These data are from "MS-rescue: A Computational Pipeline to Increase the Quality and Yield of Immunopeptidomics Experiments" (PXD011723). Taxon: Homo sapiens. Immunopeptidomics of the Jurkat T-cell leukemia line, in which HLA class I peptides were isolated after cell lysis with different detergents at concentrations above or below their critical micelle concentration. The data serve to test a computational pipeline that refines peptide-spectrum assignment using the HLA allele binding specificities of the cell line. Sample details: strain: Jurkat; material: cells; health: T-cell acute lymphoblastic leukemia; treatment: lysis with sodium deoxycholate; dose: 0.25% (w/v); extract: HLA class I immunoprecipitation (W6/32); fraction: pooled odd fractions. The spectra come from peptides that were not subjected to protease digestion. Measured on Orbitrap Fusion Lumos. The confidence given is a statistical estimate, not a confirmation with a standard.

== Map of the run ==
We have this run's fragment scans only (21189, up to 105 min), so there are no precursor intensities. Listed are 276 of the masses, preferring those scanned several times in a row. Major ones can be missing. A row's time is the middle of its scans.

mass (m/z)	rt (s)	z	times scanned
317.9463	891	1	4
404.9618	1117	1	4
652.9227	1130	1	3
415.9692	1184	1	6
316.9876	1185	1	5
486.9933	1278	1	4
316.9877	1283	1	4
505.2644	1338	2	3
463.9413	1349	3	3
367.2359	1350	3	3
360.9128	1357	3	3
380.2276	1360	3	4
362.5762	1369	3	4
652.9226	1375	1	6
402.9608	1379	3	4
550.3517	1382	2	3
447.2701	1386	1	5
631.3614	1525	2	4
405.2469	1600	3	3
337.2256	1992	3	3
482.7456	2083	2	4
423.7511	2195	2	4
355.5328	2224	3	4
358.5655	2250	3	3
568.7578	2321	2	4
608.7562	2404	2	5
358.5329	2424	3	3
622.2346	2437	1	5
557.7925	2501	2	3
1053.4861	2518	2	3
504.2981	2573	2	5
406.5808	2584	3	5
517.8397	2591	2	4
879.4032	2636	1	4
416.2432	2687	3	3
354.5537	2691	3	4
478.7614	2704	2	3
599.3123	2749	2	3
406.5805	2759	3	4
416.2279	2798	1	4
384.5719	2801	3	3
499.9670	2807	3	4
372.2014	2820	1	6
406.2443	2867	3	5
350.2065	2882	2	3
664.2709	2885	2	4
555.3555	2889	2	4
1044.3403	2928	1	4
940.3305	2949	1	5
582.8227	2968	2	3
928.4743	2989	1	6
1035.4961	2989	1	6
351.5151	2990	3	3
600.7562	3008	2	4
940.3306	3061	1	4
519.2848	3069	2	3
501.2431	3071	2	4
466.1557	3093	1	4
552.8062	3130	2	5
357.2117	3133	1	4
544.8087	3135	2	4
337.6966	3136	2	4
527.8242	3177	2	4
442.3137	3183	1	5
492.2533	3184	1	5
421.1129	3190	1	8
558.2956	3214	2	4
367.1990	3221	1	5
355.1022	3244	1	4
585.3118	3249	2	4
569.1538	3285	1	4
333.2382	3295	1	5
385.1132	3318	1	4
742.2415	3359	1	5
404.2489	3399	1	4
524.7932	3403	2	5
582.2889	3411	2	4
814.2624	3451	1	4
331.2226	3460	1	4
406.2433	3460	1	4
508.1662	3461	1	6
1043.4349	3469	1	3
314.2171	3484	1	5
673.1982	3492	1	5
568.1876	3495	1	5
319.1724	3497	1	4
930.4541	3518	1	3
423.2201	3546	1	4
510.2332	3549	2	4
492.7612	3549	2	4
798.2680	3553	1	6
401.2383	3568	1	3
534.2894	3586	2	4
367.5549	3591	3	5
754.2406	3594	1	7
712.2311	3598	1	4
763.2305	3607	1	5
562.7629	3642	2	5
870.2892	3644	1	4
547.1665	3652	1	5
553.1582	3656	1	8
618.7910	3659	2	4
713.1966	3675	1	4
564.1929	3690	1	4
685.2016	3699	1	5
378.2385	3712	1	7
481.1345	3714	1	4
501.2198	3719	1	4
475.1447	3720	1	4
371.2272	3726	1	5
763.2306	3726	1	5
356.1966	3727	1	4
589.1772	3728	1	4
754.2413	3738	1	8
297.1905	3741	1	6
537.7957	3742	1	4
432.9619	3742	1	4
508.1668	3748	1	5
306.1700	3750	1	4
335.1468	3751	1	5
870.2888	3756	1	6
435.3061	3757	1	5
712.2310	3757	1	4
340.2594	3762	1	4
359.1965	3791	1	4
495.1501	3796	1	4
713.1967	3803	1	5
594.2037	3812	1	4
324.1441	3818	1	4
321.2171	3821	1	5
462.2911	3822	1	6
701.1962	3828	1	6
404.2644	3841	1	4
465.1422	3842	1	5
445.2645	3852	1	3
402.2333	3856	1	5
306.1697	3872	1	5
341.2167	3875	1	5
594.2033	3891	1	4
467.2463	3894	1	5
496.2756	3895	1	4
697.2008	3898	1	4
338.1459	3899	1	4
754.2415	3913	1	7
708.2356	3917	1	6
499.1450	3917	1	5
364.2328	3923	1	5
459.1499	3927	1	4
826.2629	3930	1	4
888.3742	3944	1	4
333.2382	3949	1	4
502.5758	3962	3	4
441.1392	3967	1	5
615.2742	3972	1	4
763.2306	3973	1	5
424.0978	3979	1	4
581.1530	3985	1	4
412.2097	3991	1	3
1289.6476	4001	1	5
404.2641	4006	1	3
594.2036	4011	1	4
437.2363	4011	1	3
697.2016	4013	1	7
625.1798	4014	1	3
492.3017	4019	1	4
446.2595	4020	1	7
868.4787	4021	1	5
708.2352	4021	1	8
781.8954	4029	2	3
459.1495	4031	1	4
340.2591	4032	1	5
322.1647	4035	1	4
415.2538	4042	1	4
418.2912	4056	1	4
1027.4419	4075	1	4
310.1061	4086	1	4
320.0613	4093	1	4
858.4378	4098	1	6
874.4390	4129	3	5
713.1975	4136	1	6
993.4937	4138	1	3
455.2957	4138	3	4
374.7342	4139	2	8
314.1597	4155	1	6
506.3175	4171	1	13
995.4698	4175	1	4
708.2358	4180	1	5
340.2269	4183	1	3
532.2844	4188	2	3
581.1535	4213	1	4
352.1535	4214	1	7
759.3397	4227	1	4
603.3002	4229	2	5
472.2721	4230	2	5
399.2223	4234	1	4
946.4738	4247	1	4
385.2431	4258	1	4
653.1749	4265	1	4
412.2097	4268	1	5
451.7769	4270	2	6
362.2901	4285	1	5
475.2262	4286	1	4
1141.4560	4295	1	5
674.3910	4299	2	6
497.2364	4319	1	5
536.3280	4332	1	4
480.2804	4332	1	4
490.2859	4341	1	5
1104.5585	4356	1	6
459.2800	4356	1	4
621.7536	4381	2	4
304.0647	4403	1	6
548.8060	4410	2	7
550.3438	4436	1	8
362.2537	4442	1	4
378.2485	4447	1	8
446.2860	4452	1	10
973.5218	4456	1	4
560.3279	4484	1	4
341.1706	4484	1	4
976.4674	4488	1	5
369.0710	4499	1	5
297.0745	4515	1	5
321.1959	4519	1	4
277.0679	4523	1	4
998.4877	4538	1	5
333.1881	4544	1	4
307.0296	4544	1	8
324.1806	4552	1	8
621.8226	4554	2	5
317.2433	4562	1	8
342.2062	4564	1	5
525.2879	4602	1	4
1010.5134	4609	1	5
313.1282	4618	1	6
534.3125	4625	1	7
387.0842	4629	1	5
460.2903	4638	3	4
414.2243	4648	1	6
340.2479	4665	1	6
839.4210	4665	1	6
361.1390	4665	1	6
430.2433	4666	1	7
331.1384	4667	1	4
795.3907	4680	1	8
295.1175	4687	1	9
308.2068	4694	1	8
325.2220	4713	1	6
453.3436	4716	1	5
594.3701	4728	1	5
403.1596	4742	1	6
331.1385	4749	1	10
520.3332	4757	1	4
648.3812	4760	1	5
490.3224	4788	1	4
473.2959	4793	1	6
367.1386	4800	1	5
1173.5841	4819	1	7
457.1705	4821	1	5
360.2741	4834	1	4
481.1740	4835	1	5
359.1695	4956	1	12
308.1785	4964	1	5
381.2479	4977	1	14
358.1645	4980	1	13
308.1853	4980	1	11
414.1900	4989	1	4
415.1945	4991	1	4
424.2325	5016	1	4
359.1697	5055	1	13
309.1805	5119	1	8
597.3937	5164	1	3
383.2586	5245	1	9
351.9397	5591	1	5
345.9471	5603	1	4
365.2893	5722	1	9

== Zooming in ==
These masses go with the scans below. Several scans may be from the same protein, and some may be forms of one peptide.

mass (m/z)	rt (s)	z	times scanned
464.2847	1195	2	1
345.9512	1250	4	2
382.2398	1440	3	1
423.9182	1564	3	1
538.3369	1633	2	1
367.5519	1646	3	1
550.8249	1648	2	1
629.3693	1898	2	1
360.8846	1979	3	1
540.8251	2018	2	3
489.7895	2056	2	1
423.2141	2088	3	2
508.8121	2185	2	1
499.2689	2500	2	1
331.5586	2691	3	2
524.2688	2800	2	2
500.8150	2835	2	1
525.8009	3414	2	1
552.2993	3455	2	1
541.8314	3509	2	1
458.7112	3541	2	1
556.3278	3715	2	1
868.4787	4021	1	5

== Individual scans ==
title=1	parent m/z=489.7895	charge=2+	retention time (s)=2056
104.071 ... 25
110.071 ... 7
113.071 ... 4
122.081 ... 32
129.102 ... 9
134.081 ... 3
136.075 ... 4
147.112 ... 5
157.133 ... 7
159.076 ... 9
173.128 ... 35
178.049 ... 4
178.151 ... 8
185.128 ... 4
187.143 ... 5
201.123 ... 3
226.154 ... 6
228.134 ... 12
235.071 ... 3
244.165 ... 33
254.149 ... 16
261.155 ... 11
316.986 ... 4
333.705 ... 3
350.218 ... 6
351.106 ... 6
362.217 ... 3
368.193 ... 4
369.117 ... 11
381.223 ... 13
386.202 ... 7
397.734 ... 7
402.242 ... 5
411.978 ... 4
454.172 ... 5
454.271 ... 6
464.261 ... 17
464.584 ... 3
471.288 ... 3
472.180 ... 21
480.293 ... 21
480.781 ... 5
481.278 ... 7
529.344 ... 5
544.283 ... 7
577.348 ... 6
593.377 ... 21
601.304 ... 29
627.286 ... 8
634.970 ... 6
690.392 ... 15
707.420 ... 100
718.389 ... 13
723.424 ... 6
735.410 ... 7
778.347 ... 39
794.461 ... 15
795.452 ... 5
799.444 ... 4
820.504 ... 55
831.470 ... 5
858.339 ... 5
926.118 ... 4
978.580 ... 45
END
Ranking:
- GTINIVHPK	99%
Protein: Phosphoserine aminotransferase (PSAT1, Q9Y617)
Fragment assignments:
ion	m/z
immonium H	110.071
y1-18	129.102
y1	147.112
b2	159.076
y2-18	226.154
int. IN	228.134
y2	244.165
b3-18	254.149
int. IVH	350.218
b4-18	368.193
y3	381.223
b4	386.202
y7-17(2+)	402.242
int. NIVH	464.261
y4	480.293
p-18(2+)	480.781
p-17(2+)	481.278
y5	593.377
y6-17	690.392
y6	707.420
b7-17	718.389
b7	735.410
y7	820.504

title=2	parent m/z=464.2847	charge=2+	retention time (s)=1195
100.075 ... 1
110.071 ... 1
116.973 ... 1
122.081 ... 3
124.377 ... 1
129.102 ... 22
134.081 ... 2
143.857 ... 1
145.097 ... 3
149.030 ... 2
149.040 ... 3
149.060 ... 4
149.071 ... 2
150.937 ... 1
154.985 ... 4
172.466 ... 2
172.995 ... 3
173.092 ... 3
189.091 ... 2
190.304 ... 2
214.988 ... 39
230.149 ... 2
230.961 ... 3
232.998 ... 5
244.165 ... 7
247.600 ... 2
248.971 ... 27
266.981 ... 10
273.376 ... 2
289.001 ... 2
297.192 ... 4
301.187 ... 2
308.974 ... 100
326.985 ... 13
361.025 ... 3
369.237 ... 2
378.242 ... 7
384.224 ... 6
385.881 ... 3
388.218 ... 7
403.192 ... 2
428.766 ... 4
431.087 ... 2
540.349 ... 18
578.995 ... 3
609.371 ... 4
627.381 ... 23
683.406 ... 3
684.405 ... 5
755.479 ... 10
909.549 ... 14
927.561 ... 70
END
Ranking:
- ATKSPAKPK	99%
Protein: Histone H1.5 (H1-5, P16401)
Fragment assignments:
ion	m/z
y1-18	129.102
a2	145.097
b2	173.092
y2	244.165
int. PAK	297.192
b3	301.187
y7-18(2+)	369.237
y7(2+)	378.242
int. KSPA	384.224
b4	388.218
y8(2+)	428.766
y5	540.349
y6-18	609.371
y6	627.381
b7	684.405
y7	755.479
p	927.561

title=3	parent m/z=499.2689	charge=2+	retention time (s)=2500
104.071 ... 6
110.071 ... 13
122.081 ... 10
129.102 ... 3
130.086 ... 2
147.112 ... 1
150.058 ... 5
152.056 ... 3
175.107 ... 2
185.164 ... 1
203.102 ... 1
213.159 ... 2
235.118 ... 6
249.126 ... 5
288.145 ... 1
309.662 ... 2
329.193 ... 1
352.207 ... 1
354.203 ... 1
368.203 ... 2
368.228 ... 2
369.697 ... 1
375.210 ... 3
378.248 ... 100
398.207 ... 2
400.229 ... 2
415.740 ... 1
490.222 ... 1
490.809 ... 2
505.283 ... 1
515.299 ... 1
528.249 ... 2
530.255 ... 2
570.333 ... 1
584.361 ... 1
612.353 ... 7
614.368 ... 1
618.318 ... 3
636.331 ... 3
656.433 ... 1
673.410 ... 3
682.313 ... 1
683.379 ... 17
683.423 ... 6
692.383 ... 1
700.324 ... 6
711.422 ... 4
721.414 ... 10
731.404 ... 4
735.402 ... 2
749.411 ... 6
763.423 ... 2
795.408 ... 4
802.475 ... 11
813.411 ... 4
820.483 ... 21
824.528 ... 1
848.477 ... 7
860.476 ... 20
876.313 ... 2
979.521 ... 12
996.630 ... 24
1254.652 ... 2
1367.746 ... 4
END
Ranking:
- HPAAKMIVM	99%
Protein: T-complex protein 1 subunit theta (CCT8, P50990)
Fragment assignments:
ion	m/z
immonium H	110.071
y1	150.058
b2	235.118
y2	249.126
b3-18	288.145
b6-18(2+)	309.662
int. PAAK	368.228
b7(2+)	375.210
b8-18(2+)	415.740
b5	505.283
int. PAAKMI	612.353
b6-18	618.318
b6	636.331
y6	692.383
a7	721.414
b7-18	731.404
b7	749.411
y7	763.423
a8	820.483
b8	848.477
y8	860.476

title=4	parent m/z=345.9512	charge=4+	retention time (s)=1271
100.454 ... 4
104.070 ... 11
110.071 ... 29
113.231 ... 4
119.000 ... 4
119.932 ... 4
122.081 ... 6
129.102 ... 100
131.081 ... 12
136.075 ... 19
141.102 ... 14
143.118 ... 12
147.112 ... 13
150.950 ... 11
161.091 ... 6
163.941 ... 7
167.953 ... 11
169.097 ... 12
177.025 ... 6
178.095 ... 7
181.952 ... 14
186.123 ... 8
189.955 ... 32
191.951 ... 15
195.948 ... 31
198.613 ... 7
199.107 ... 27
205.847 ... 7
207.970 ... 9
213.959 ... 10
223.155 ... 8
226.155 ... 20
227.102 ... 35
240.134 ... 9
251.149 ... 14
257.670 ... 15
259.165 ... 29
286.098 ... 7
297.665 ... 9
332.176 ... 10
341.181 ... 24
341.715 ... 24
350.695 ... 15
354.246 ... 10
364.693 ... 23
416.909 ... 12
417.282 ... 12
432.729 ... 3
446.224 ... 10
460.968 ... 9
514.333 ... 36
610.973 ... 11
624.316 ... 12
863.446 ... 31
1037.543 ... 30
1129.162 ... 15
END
Ranking: unidentified

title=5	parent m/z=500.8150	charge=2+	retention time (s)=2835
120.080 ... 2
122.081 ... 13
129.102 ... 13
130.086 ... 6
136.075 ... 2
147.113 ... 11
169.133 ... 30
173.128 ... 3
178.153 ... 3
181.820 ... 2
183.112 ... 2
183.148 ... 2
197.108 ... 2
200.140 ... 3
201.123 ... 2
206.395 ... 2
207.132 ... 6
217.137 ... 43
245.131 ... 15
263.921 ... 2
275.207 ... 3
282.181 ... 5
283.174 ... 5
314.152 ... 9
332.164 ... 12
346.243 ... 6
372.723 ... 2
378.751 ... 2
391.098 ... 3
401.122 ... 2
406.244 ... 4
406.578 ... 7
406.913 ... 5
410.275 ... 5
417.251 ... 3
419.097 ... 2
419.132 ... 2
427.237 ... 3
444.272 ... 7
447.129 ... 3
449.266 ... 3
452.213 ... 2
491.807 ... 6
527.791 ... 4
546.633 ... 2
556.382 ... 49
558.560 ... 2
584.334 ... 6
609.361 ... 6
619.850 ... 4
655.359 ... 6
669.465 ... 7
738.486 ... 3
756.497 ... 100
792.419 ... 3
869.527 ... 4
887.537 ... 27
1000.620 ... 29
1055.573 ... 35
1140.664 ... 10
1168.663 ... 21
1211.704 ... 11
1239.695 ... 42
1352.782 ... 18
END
Ranking:
- LMSLPIAKK	99%
Protein: Bombesin receptor-activated protein C6orf89 (C6orf89, Q6UWU4)
Fragment assignments:
ion	m/z
y1-18	129.102
y1-17	130.086
y1	147.113
int. SL-28	173.128
int. SL-18	183.112
int. AK	200.140
int. SL	201.123
a2	217.137
b2	245.131
y2	275.207
int. PIA	282.181
b3-18	314.152
b3	332.164
y3	346.243
y7(2+)	378.751
int. PIAK	410.275
b4-18	427.237
y8(2+)	444.272
p-18(2+)	491.807
y5	556.382
y6	669.465
y7-18	738.486
y7	756.497
y8-18	869.527
y8	887.537
p	1000.620

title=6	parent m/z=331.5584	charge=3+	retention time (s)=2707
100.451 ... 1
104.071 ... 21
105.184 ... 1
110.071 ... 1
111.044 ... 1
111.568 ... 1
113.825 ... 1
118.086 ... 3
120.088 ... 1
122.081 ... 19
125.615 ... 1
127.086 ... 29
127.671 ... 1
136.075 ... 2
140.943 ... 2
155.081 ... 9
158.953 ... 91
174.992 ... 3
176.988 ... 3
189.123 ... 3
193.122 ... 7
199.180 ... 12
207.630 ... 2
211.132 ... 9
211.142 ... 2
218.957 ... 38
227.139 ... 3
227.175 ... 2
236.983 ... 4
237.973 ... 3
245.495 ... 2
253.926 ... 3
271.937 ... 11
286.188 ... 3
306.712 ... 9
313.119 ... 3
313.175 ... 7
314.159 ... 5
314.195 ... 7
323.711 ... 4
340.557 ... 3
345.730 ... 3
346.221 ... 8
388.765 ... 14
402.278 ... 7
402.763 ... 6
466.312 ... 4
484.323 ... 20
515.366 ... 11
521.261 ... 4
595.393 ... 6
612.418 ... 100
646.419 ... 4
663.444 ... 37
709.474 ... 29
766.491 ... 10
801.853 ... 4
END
Ranking:
- LLGPPLVRK	99%
Protein: Torsin-1A-interacting protein 2, isoform IFRG15 (TOR1AIP2, Q9H496)
Fragment assignments:
ion	m/z
a2	199.180
b2	227.175
y2-17	286.188
y5(2+)	306.712
y3	402.278
int. PLVR	466.312
y4	515.366
y5-17	595.393
y5	612.418
y6	709.474
y7	766.491

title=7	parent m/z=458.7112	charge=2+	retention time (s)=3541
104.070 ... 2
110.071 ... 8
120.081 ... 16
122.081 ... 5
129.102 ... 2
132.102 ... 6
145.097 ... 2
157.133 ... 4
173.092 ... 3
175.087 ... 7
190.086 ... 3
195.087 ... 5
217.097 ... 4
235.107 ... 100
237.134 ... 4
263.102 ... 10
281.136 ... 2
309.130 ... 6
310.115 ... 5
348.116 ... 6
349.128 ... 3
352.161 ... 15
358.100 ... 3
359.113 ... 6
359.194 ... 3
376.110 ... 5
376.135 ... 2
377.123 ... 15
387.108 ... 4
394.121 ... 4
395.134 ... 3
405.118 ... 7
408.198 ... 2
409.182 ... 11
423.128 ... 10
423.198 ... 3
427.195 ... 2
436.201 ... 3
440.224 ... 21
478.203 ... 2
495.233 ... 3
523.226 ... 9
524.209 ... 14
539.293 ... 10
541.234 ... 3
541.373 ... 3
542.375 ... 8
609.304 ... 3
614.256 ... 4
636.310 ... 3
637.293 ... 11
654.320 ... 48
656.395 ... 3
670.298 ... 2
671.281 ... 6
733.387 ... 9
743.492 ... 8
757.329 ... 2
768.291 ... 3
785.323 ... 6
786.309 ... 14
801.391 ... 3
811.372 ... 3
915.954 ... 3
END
Ranking:
- DFDVHGNL	99%
Protein: PAN2-PAN3 deadenylation complex catalytic subunit PAN2 (PAN2, Q504Q3)
Fragment assignments:
ion	m/z
immonium H	110.071
immonium F	120.081
y1	132.102
int. HG	195.087
a2	235.107
int. VH	237.134
b2	263.102
int. HGN	309.130
int. DVH	352.161
int. VHGN	408.198
int. DVHG	409.182
y4-17	423.198
y4	440.224
y5	539.293
b5	614.256
y6-18	636.310
y6-17	637.293
y6	654.320
b6	671.281
a7	757.329
b7-17	768.291
b7	785.323
y7	801.391

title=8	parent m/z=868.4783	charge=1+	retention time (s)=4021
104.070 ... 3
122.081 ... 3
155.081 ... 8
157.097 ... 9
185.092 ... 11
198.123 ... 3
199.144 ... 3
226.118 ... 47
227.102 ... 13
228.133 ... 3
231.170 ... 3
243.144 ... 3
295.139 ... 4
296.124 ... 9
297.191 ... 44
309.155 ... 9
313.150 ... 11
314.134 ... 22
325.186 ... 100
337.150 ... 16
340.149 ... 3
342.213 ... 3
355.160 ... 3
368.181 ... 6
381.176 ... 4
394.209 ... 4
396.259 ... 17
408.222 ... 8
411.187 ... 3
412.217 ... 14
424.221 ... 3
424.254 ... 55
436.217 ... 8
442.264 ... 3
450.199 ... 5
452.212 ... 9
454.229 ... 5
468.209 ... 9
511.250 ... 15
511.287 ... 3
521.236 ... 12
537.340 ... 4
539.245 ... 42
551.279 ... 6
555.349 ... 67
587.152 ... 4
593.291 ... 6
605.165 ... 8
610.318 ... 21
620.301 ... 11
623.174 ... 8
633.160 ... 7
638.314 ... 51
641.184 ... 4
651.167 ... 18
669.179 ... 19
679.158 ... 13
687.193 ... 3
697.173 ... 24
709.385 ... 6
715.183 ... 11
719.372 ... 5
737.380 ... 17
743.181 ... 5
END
Ranking:
- SPEPGAVVL	99%
Protein: PALM2-AKAP2 fusion protein (PALM2AKAP2, Q9Y2D5)
Fragment assignments:
ion	m/z
a2	157.097
b2	185.092
int. PGA	226.118
int. GAV	228.133
y2	231.170
b3	314.134
int. PGAV	325.186
int. EPGA	355.160
int. PEPG	381.176
b4	411.187
int. PGAVV	424.254
b5-18	450.199
int. PEPGA	452.212
b5	468.209
a6	511.250
b6-18	521.236
b6	539.245
int. PEPGAV	551.279
y6	555.349
a7	610.318
b7-18	620.301
b7	638.314
a8	709.385
b8-18	719.372
b8	737.380

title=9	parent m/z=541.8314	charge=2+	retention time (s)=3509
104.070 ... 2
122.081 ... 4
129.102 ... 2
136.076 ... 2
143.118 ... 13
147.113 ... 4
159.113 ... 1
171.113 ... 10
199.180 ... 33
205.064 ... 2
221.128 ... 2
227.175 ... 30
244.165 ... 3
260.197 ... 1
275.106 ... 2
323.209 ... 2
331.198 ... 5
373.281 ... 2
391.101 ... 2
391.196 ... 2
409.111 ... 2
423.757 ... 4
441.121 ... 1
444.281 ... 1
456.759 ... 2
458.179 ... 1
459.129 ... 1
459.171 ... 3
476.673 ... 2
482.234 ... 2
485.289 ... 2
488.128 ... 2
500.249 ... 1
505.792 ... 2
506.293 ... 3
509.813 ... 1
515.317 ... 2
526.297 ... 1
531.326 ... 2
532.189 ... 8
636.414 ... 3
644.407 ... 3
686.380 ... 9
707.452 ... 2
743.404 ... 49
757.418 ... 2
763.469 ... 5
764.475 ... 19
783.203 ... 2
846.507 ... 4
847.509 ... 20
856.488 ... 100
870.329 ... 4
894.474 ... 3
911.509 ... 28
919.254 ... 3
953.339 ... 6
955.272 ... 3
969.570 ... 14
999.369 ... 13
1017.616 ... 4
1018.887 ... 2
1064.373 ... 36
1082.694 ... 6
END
Ranking:
- ILLGGNALSPK	99%
Protein: MAD2L1-binding protein (MAD2L1BP, Q15013)
Fragment assignments:
ion	m/z
y1-18	129.102
int. LG-28	143.118
y1	147.113
int. LG	171.113
a2	199.180
b2	227.175
y2	244.165
y3	331.198
y4	444.281
y10(2+)	485.289
y5	515.317
y7	686.380
y8	743.404
y9	856.488
y10	969.570

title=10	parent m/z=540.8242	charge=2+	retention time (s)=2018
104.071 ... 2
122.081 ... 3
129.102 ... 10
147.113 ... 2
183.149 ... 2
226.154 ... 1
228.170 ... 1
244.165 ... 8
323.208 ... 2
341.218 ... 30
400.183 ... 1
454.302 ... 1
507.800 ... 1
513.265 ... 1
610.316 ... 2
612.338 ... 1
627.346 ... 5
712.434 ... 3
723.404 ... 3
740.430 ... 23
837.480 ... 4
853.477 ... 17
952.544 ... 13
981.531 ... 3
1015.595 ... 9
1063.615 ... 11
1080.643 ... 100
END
Ranking:
- KVGENVLPPK	99%
Protein: Protein PRRC2C (PRRC2C, Q9Y520)
Fragment assignments:
ion	m/z
y1-18	129.102
y1	147.113
y2-18	226.154
b2	228.170
y2	244.165
y3-18	323.208
y3	341.218
int. VGEN	400.183
y4	454.302
b6-17	610.316
b6	627.346
a7	712.434
b7-17	723.404
b7	740.430
b8	837.480
y8	853.477
y9	952.544
p	1080.643

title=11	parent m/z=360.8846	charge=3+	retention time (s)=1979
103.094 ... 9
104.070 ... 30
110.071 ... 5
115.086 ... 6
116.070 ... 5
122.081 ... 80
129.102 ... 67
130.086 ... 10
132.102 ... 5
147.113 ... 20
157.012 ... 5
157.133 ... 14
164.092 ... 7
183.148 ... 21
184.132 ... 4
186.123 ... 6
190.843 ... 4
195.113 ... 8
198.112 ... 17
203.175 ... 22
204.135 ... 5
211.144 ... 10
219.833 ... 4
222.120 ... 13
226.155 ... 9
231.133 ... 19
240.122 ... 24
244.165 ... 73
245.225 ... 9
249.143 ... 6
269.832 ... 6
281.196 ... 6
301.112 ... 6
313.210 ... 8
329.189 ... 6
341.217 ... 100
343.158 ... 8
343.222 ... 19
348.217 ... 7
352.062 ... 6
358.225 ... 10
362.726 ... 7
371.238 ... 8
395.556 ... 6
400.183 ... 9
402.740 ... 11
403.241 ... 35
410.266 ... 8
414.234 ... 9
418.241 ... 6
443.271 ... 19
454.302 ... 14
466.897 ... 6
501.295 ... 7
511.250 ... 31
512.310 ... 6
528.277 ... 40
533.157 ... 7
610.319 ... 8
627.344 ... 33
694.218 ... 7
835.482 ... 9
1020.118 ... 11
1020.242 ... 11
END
Same neutral mass as scan 10, at another charge. The peaks in common include that scan's b6, y1, y2, y3 and y4.
Ranking:
- KVGENVLPPK	99%
Protein: Protein PRRC2C (PRRC2C, Q9Y520)
Fragment assignments:
ion	m/z
y1-18	129.102
y1-17	130.086
y1	147.113
b2-17	211.144
y2-18	226.155
y2	244.165
int. GEN	301.112
y3	341.217
int. ENV	343.158
int. VGEN	400.183
b4	414.234
y8-18(2+)	418.241
y4	454.302
b5-17	511.250
b5	528.277
b6-17	610.319
b6	627.344

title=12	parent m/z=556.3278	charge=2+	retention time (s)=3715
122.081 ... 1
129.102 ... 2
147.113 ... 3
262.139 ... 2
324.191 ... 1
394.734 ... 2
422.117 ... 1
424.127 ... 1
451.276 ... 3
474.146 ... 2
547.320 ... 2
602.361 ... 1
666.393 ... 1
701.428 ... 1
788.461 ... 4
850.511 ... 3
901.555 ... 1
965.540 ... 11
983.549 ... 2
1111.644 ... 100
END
Ranking:
- [Gln->pyro-Glu]-QVLSVRIADK	99%
Protein: Bone marrow stromal antigen 2 (BST2, Q10589)
Fragment assignments:
ion	m/z
y1-18	129.102
y1	147.113
y2	262.139
b3	324.191
y7(2+)	394.734
y8(2+)	451.276
p-18(2+)	547.320
y5	602.361
b6	666.393
y6	701.428
y7	788.461
b8	850.511
b9	965.540
p	1111.644

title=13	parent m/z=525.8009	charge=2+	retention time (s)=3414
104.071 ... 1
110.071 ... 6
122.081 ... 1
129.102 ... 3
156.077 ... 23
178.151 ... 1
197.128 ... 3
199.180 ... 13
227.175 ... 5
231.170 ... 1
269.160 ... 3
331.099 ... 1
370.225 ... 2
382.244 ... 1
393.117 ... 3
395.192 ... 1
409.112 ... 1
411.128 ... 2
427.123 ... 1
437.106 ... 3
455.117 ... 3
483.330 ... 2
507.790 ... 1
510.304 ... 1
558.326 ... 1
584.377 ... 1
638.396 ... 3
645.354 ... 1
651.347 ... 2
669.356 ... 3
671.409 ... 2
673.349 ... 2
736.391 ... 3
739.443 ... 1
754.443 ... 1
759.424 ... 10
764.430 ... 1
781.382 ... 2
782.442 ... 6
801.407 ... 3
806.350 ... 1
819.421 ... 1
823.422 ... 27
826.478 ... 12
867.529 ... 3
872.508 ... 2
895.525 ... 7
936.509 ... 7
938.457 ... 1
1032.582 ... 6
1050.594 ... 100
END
Ranking:
- [Gln->pyro-Glu]-QISTKQLLH	99%
Protein: Protocadherin Fat 1 (FAT1, Q14517)
Fragment assignments:
ion	m/z
immonium H	110.071
y1	156.077
a2	197.128
y2	269.160
y6(2+)	370.225
y3	382.244
b4-18	395.192
int. KQLL	483.330
y4	510.304
y5	638.396
b6-18	651.347
b6	669.356
y6	739.443
a7	754.443
b7-18	764.430
b7	782.442
y7	826.478
a8	867.529
b8	895.525
p	1050.594

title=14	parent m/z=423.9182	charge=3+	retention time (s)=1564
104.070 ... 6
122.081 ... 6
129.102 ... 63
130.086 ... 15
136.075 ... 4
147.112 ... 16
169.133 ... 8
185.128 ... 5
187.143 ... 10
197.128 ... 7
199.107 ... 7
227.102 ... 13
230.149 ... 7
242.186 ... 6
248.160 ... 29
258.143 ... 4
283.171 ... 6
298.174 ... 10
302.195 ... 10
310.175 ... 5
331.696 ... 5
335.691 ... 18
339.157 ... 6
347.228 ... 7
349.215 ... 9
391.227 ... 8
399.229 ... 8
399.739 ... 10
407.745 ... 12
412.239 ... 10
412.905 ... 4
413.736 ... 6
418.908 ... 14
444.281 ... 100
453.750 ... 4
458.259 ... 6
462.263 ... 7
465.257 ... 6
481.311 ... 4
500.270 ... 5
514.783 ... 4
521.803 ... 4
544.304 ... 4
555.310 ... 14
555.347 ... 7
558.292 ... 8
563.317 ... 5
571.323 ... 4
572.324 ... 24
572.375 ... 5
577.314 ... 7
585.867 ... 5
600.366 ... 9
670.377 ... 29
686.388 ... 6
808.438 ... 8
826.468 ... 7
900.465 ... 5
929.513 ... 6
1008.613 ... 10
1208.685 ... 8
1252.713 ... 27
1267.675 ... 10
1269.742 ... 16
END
Ranking:
- KLKETPEPVTK	99%
Protein: Uncharacterized protein C3orf38 (C3orf38, Q5JPI3)
Fragment assignments:
ion	m/z
y1-18	129.102
y1-17	130.086
y1	147.112
int. PV-28	169.133
int. PV	197.128
int. TP	199.107
int. PE	227.102
y2-18	230.149
b2	242.186
y2	248.160
int. KE	258.143
int. PVT	298.174
y6(2+)	335.691
y3	347.228
b6(2+)	349.215
b7(2+)	413.736
y4	444.281
b8-17(2+)	453.750
b8(2+)	462.263
b4-18	481.311
y9(2+)	514.783
y5-18	555.310
y10(2+)	571.323
a5	572.375
b5	600.366
y6	670.377
b7	826.468
y8	900.465
p	1269.742

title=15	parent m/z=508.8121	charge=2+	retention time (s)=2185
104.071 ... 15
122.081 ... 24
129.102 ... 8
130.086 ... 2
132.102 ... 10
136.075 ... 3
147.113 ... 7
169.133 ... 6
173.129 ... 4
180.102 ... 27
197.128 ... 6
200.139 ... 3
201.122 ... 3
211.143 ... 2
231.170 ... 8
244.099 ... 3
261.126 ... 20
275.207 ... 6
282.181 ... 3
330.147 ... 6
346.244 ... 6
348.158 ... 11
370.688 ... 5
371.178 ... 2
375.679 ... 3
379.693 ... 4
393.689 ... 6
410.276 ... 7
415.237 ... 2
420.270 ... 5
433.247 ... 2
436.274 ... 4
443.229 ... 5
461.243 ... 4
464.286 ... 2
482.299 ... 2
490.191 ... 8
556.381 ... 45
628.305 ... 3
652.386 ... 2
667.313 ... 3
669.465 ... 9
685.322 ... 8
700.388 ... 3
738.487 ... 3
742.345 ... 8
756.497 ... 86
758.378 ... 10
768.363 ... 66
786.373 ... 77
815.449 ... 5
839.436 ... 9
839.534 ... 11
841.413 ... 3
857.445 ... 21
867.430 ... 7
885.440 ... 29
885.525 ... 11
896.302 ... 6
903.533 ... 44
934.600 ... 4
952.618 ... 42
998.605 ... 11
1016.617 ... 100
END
Relative to scan 5, the neutral mass is about 15.99 Da heavier. Shared peaks include that scan's y1, y2, y3, y5, y6 and y7. Moved by the same mass: that scan's b2 to 261.126, b3 to 348.158, y8 to 903.533.
Ranking:
- LM[Oxidation]SLPIAKK	99%
Protein: Bombesin receptor-activated protein C6orf89 (C6orf89, Q6UWU4)
Fragment assignments:
ion	m/z
y1-18	129.102
y1-17	130.086
y1	147.113
b2-64	197.128
b2	261.126
y2	275.207
int. PIA	282.181
b3-18	330.147
y3	346.244
b3	348.158
int. PIAK	410.276
a4	433.247
b4-18	443.229
b4	461.243
y5	556.381
y6	669.465
y7-18	738.487
y7	756.497
y8-64	839.534
y8-18	885.525
y8	903.533
p	1016.617

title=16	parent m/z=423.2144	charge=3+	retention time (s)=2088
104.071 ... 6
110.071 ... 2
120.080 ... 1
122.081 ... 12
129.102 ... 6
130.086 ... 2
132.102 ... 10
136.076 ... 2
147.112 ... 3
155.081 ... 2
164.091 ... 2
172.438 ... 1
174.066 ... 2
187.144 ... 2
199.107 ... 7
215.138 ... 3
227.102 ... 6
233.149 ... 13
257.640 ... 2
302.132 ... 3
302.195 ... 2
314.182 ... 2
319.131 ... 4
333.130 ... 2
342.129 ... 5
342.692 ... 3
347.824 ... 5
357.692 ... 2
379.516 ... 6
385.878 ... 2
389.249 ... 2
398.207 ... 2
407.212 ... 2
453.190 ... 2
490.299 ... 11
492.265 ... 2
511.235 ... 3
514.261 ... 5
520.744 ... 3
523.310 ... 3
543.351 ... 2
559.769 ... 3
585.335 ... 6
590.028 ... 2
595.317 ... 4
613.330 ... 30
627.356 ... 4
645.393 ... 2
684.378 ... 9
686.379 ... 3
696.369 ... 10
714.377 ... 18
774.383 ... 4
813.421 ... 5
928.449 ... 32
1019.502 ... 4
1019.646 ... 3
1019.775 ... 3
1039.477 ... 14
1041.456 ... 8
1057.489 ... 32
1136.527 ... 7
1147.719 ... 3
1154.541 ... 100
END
Ranking:
- LPEDEGHTRTL	99%
Protein: Bromodomain-containing protein 7 (BRD7, Q9NPI1)
Fragment assignments:
ion	m/z
immonium H	110.071
y1	132.102
int. PE-28	199.107
y2-18	215.138
int. PE	227.102
y2	233.149
y5(2+)	314.182
int. PED	342.129
y6(2+)	342.692
y3	389.249
y7-18(2+)	398.207
y7(2+)	407.212
y4	490.299
b10-18(2+)	559.769
y5	627.356
y6	684.378
y7	813.421
y8	928.449
y9-18	1039.477
y9	1057.489
b10	1136.527
y10	1154.541

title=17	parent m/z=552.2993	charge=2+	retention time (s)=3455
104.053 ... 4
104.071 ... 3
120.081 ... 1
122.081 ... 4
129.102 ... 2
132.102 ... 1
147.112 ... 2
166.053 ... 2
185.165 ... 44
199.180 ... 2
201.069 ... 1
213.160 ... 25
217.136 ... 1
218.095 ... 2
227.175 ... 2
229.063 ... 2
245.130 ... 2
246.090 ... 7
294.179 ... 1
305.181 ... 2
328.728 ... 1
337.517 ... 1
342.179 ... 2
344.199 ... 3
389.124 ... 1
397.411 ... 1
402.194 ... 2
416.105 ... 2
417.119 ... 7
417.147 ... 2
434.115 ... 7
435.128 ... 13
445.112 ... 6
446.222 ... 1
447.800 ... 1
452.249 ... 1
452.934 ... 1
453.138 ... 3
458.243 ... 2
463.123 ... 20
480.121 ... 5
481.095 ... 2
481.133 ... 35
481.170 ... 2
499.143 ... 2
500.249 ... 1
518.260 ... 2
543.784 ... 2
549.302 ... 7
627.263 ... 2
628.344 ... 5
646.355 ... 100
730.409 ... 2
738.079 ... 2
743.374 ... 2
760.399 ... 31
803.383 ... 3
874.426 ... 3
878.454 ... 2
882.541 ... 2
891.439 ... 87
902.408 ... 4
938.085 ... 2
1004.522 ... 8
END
Ranking:
- VIMNPPFGTK	99%
Protein: rRNA N(6)-adenosine-methyltransferase METTL5 (METTL5, Q9NRN9)
Fragment assignments:
ion	m/z
immonium M	104.053
immonium F	120.081
y1-18	129.102
y1	147.112
a2	185.165
b2	213.160
int. IM-28	217.136
int. MN-28	218.095
int. IM	245.130
int. MN	246.090
y3	305.181
int. PPF	342.179
b3	344.199
y8(2+)	446.222
y4	452.249
b4	458.243
int. PPFGT	500.249
p-17(2+)	543.784
y5	549.302
y6-18	628.344
y6	646.355
y7-17	743.374
y7	760.399
y8	891.439
y9	1004.522

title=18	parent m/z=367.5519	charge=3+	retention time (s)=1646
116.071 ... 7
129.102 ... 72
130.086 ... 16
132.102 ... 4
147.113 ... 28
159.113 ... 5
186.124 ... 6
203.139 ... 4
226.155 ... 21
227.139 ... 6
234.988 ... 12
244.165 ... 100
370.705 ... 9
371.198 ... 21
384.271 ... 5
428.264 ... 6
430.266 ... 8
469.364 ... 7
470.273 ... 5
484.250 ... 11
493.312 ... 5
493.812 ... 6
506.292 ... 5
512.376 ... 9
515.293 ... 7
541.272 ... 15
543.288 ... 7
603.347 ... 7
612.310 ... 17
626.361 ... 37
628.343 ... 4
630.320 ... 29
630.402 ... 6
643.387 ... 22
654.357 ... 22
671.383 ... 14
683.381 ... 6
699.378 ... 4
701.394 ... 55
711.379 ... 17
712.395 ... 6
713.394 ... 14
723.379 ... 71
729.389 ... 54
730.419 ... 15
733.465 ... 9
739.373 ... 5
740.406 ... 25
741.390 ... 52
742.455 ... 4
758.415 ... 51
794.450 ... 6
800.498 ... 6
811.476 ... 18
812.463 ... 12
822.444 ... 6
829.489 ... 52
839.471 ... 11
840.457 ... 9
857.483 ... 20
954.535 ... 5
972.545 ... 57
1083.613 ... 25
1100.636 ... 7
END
Ranking:
- KTRDGLSVPK	99%
Protein: UPF0688 protein C1orf174 (C1orf174, Q8IYL3)
Fragment assignments:
ion	m/z
y1-18	129.102
y1-17	130.086
y1	147.113
y2-18	226.155
y2-17	227.139
y2	244.165
b7-18(2+)	370.705
b7-17(2+)	371.198
y4	430.266
b4-17	484.250
b5-17	541.272
a6	643.387
b6-17	654.357
b6	671.383
a7	730.419
b7-18	740.406
b7-17	741.390
b7	758.415
a8	829.489
b8-18	839.471
b8-17	840.457
b8	857.483
b9	954.535
y9	972.545
p	1100.636

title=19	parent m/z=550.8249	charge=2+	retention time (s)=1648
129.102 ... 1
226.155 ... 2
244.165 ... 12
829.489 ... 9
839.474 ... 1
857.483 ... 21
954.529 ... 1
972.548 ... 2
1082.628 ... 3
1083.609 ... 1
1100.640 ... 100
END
The same neutral mass as scan 18, at another charge and at about the same time. The peaks in common include that scan's b8, b9, y2 and y9.
Ranking:
- KTRDGLSVPK	90%
Protein: UPF0688 protein C1orf174 (C1orf174, Q8IYL3)
Fragment assignments:
ion	m/z
y1-18	129.102
y2-18	226.155
y2	244.165
a8	829.489
b8-18	839.474
b8	857.483
b9	954.529
y9	972.548
p	1100.640

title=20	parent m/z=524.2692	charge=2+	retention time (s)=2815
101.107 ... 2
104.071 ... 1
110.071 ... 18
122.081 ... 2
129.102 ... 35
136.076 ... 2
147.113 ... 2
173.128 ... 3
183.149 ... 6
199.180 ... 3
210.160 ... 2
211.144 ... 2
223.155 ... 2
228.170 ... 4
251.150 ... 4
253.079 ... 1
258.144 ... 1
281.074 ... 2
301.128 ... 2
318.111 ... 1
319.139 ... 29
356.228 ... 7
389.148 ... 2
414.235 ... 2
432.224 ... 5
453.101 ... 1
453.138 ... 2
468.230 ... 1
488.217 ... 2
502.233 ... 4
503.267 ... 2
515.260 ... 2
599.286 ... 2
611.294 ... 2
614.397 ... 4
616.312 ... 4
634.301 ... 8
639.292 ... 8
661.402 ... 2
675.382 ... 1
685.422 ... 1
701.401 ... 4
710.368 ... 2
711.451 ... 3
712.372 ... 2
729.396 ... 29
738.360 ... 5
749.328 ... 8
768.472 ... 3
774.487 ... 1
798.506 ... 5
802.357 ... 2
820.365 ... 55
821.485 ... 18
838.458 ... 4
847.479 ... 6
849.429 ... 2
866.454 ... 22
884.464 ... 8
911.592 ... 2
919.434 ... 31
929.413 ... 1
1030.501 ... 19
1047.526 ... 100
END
Ranking:
- KVADMALHY	99%
Protein: T-complex protein 1 subunit theta (CCT8, P50990)
Fragment assignments:
ion	m/z
a1	101.107
immonium H	110.071
immonium Y	136.076
b2-18	210.160
b2-17	211.144
int. LH-28	223.155
b2	228.170
int. LH	251.150
y2-18	301.128
int. ADM	318.111
y2	319.139
int. ADMA	389.148
b4	414.235
y3	432.224
p-18(2+)	515.260
b6-17	599.286
b6	616.312
y5	634.301
a7	701.401
b7-17	712.372
b7	729.396
y6	749.328
y7-18	802.357
y7	820.365
a8	838.458
b8-17	849.429
b8	866.454
y8	919.434
p	1047.526

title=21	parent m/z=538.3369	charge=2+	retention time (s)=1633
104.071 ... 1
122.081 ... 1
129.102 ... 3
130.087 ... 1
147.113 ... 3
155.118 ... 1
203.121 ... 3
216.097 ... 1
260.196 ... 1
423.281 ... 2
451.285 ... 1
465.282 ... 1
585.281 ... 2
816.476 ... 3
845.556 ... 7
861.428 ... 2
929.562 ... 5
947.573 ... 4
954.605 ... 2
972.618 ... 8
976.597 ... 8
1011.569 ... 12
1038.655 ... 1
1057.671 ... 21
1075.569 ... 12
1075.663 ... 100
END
Ranking:
- VMSKRTILK	99%
Protein: Large ribosomal subunit protein mL42 (MRPL42, Q9Y6G3)
Fragment assignments:
ion	m/z
y1-18	129.102
y1-17	130.087
y1	147.113
a2	203.121
y2	260.196
y7(2+)	423.281
b8(2+)	465.282
b7	816.476
y7	845.556
b8	929.562
y8	976.597
p	1075.663

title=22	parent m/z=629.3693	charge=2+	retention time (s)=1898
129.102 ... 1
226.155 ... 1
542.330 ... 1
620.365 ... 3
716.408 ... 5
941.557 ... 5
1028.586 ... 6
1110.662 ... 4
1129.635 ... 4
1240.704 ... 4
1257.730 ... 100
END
Ranking:
- KTSPKPLPSRF	90%
Protein: Microtubule organization protein AKNA (AKNA, Q7Z591)
Fragment assignments:
ion	m/z
b5	542.330
p-18(2+)	620.365
y6	716.408
y8	941.557
y9	1028.586
y10	1129.635
p	1257.730

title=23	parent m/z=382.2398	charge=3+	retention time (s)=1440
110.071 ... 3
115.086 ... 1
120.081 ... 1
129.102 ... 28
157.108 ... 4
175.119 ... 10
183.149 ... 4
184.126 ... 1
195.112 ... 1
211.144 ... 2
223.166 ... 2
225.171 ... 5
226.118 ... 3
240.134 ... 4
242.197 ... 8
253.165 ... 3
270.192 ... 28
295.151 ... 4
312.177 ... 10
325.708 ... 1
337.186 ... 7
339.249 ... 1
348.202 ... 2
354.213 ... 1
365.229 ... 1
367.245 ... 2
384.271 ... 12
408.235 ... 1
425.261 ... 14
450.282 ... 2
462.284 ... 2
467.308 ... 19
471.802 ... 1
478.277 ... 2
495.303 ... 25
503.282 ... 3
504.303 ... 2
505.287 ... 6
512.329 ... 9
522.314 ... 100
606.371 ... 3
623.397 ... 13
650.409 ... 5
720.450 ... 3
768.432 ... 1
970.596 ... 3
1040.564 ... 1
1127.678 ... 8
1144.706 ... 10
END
Ranking:
- RLPQKPLHR	99%
Protein: Microtubule organization protein AKNA (AKNA, Q7Z591)
Fragment assignments:
ion	m/z
immonium H	110.071
y1-18	157.108
y1	175.119
int. LP-28	183.149
b3(2+)	184.126
int. LP	211.144
int. PQ	226.118
a2	242.197
b2-17	253.165
b2	270.192
y2-17	295.151
y2	312.177
y5(2+)	325.708
a3	339.249
int. PLH	348.202
int. PQK	354.213
b3	367.245
y3-17	408.235
y3	425.261
a4	467.308
b4-17	478.277
b4	495.303
y4-18	504.303
y4-17	505.287
y4	522.314
b5-17	606.371
b5	623.397
y5	650.409
b6	720.450
b8	970.596
p	1144.706

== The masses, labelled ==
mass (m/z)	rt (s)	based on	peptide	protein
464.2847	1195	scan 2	ATKSPAKPK	H1-5
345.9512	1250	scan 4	unknown	-
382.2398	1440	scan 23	RLPQKPLHR	AKNA
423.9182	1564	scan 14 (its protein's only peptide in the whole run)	KLKETPEPVTK	C3orf38 (rests on one peptide)
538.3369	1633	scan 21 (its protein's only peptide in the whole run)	VMSKRTILK	MRPL42 (rests on one peptide)
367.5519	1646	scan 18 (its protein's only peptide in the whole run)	KTRDGLSVPK	C1orf174 (rests on one peptide)
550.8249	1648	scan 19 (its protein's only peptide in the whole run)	KTRDGLSVPK	C1orf174 (rests on one peptide)
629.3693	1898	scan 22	KTSPKPLPSRF	AKNA
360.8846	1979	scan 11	KVGENVLPPK	PRRC2C
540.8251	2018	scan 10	KVGENVLPPK	PRRC2C
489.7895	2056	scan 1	GTINIVHPK	PSAT1
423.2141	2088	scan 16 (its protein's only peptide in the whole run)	LPEDEGHTRTL	BRD7 (rests on one peptide)
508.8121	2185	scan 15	LM[Oxidation]SLPIAKK	C6orf89
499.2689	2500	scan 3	HPAAKMIVM	CCT8
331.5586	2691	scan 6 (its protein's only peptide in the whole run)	LLGPPLVRK	TOR1AIP2 (rests on one peptide)
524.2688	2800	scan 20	KVADMALHY	CCT8
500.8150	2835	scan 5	LMSLPIAKK	C6orf89
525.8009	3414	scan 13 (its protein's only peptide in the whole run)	[Gln->pyro-Glu]-QISTKQLLH	FAT1 (rests on one peptide)
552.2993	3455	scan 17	VIMNPPFGTK	METTL5
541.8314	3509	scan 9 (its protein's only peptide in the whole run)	ILLGGNALSPK	MAD2L1BP (rests on one peptide)
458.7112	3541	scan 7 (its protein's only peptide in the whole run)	DFDVHGNL	PAN2 (rests on one peptide)
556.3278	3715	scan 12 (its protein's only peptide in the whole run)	[Gln->pyro-Glu]-QVLSVRIADK	BST2 (rests on one peptide)
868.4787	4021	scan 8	SPEPGAVVL	PALM2AKAP2

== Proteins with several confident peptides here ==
- Scans 3 and 20: 2 peptides of T-complex protein 1 subunit theta (CCT8, P50990). These scans cover residues 80-88 and 296-304 of its 548 residues.
- Scans 22 and 23: 2 peptides of Microtubule organization protein AKNA (AKNA, Q7Z591). These scans cover residues 301-311 and 898-906 of its 1439 residues.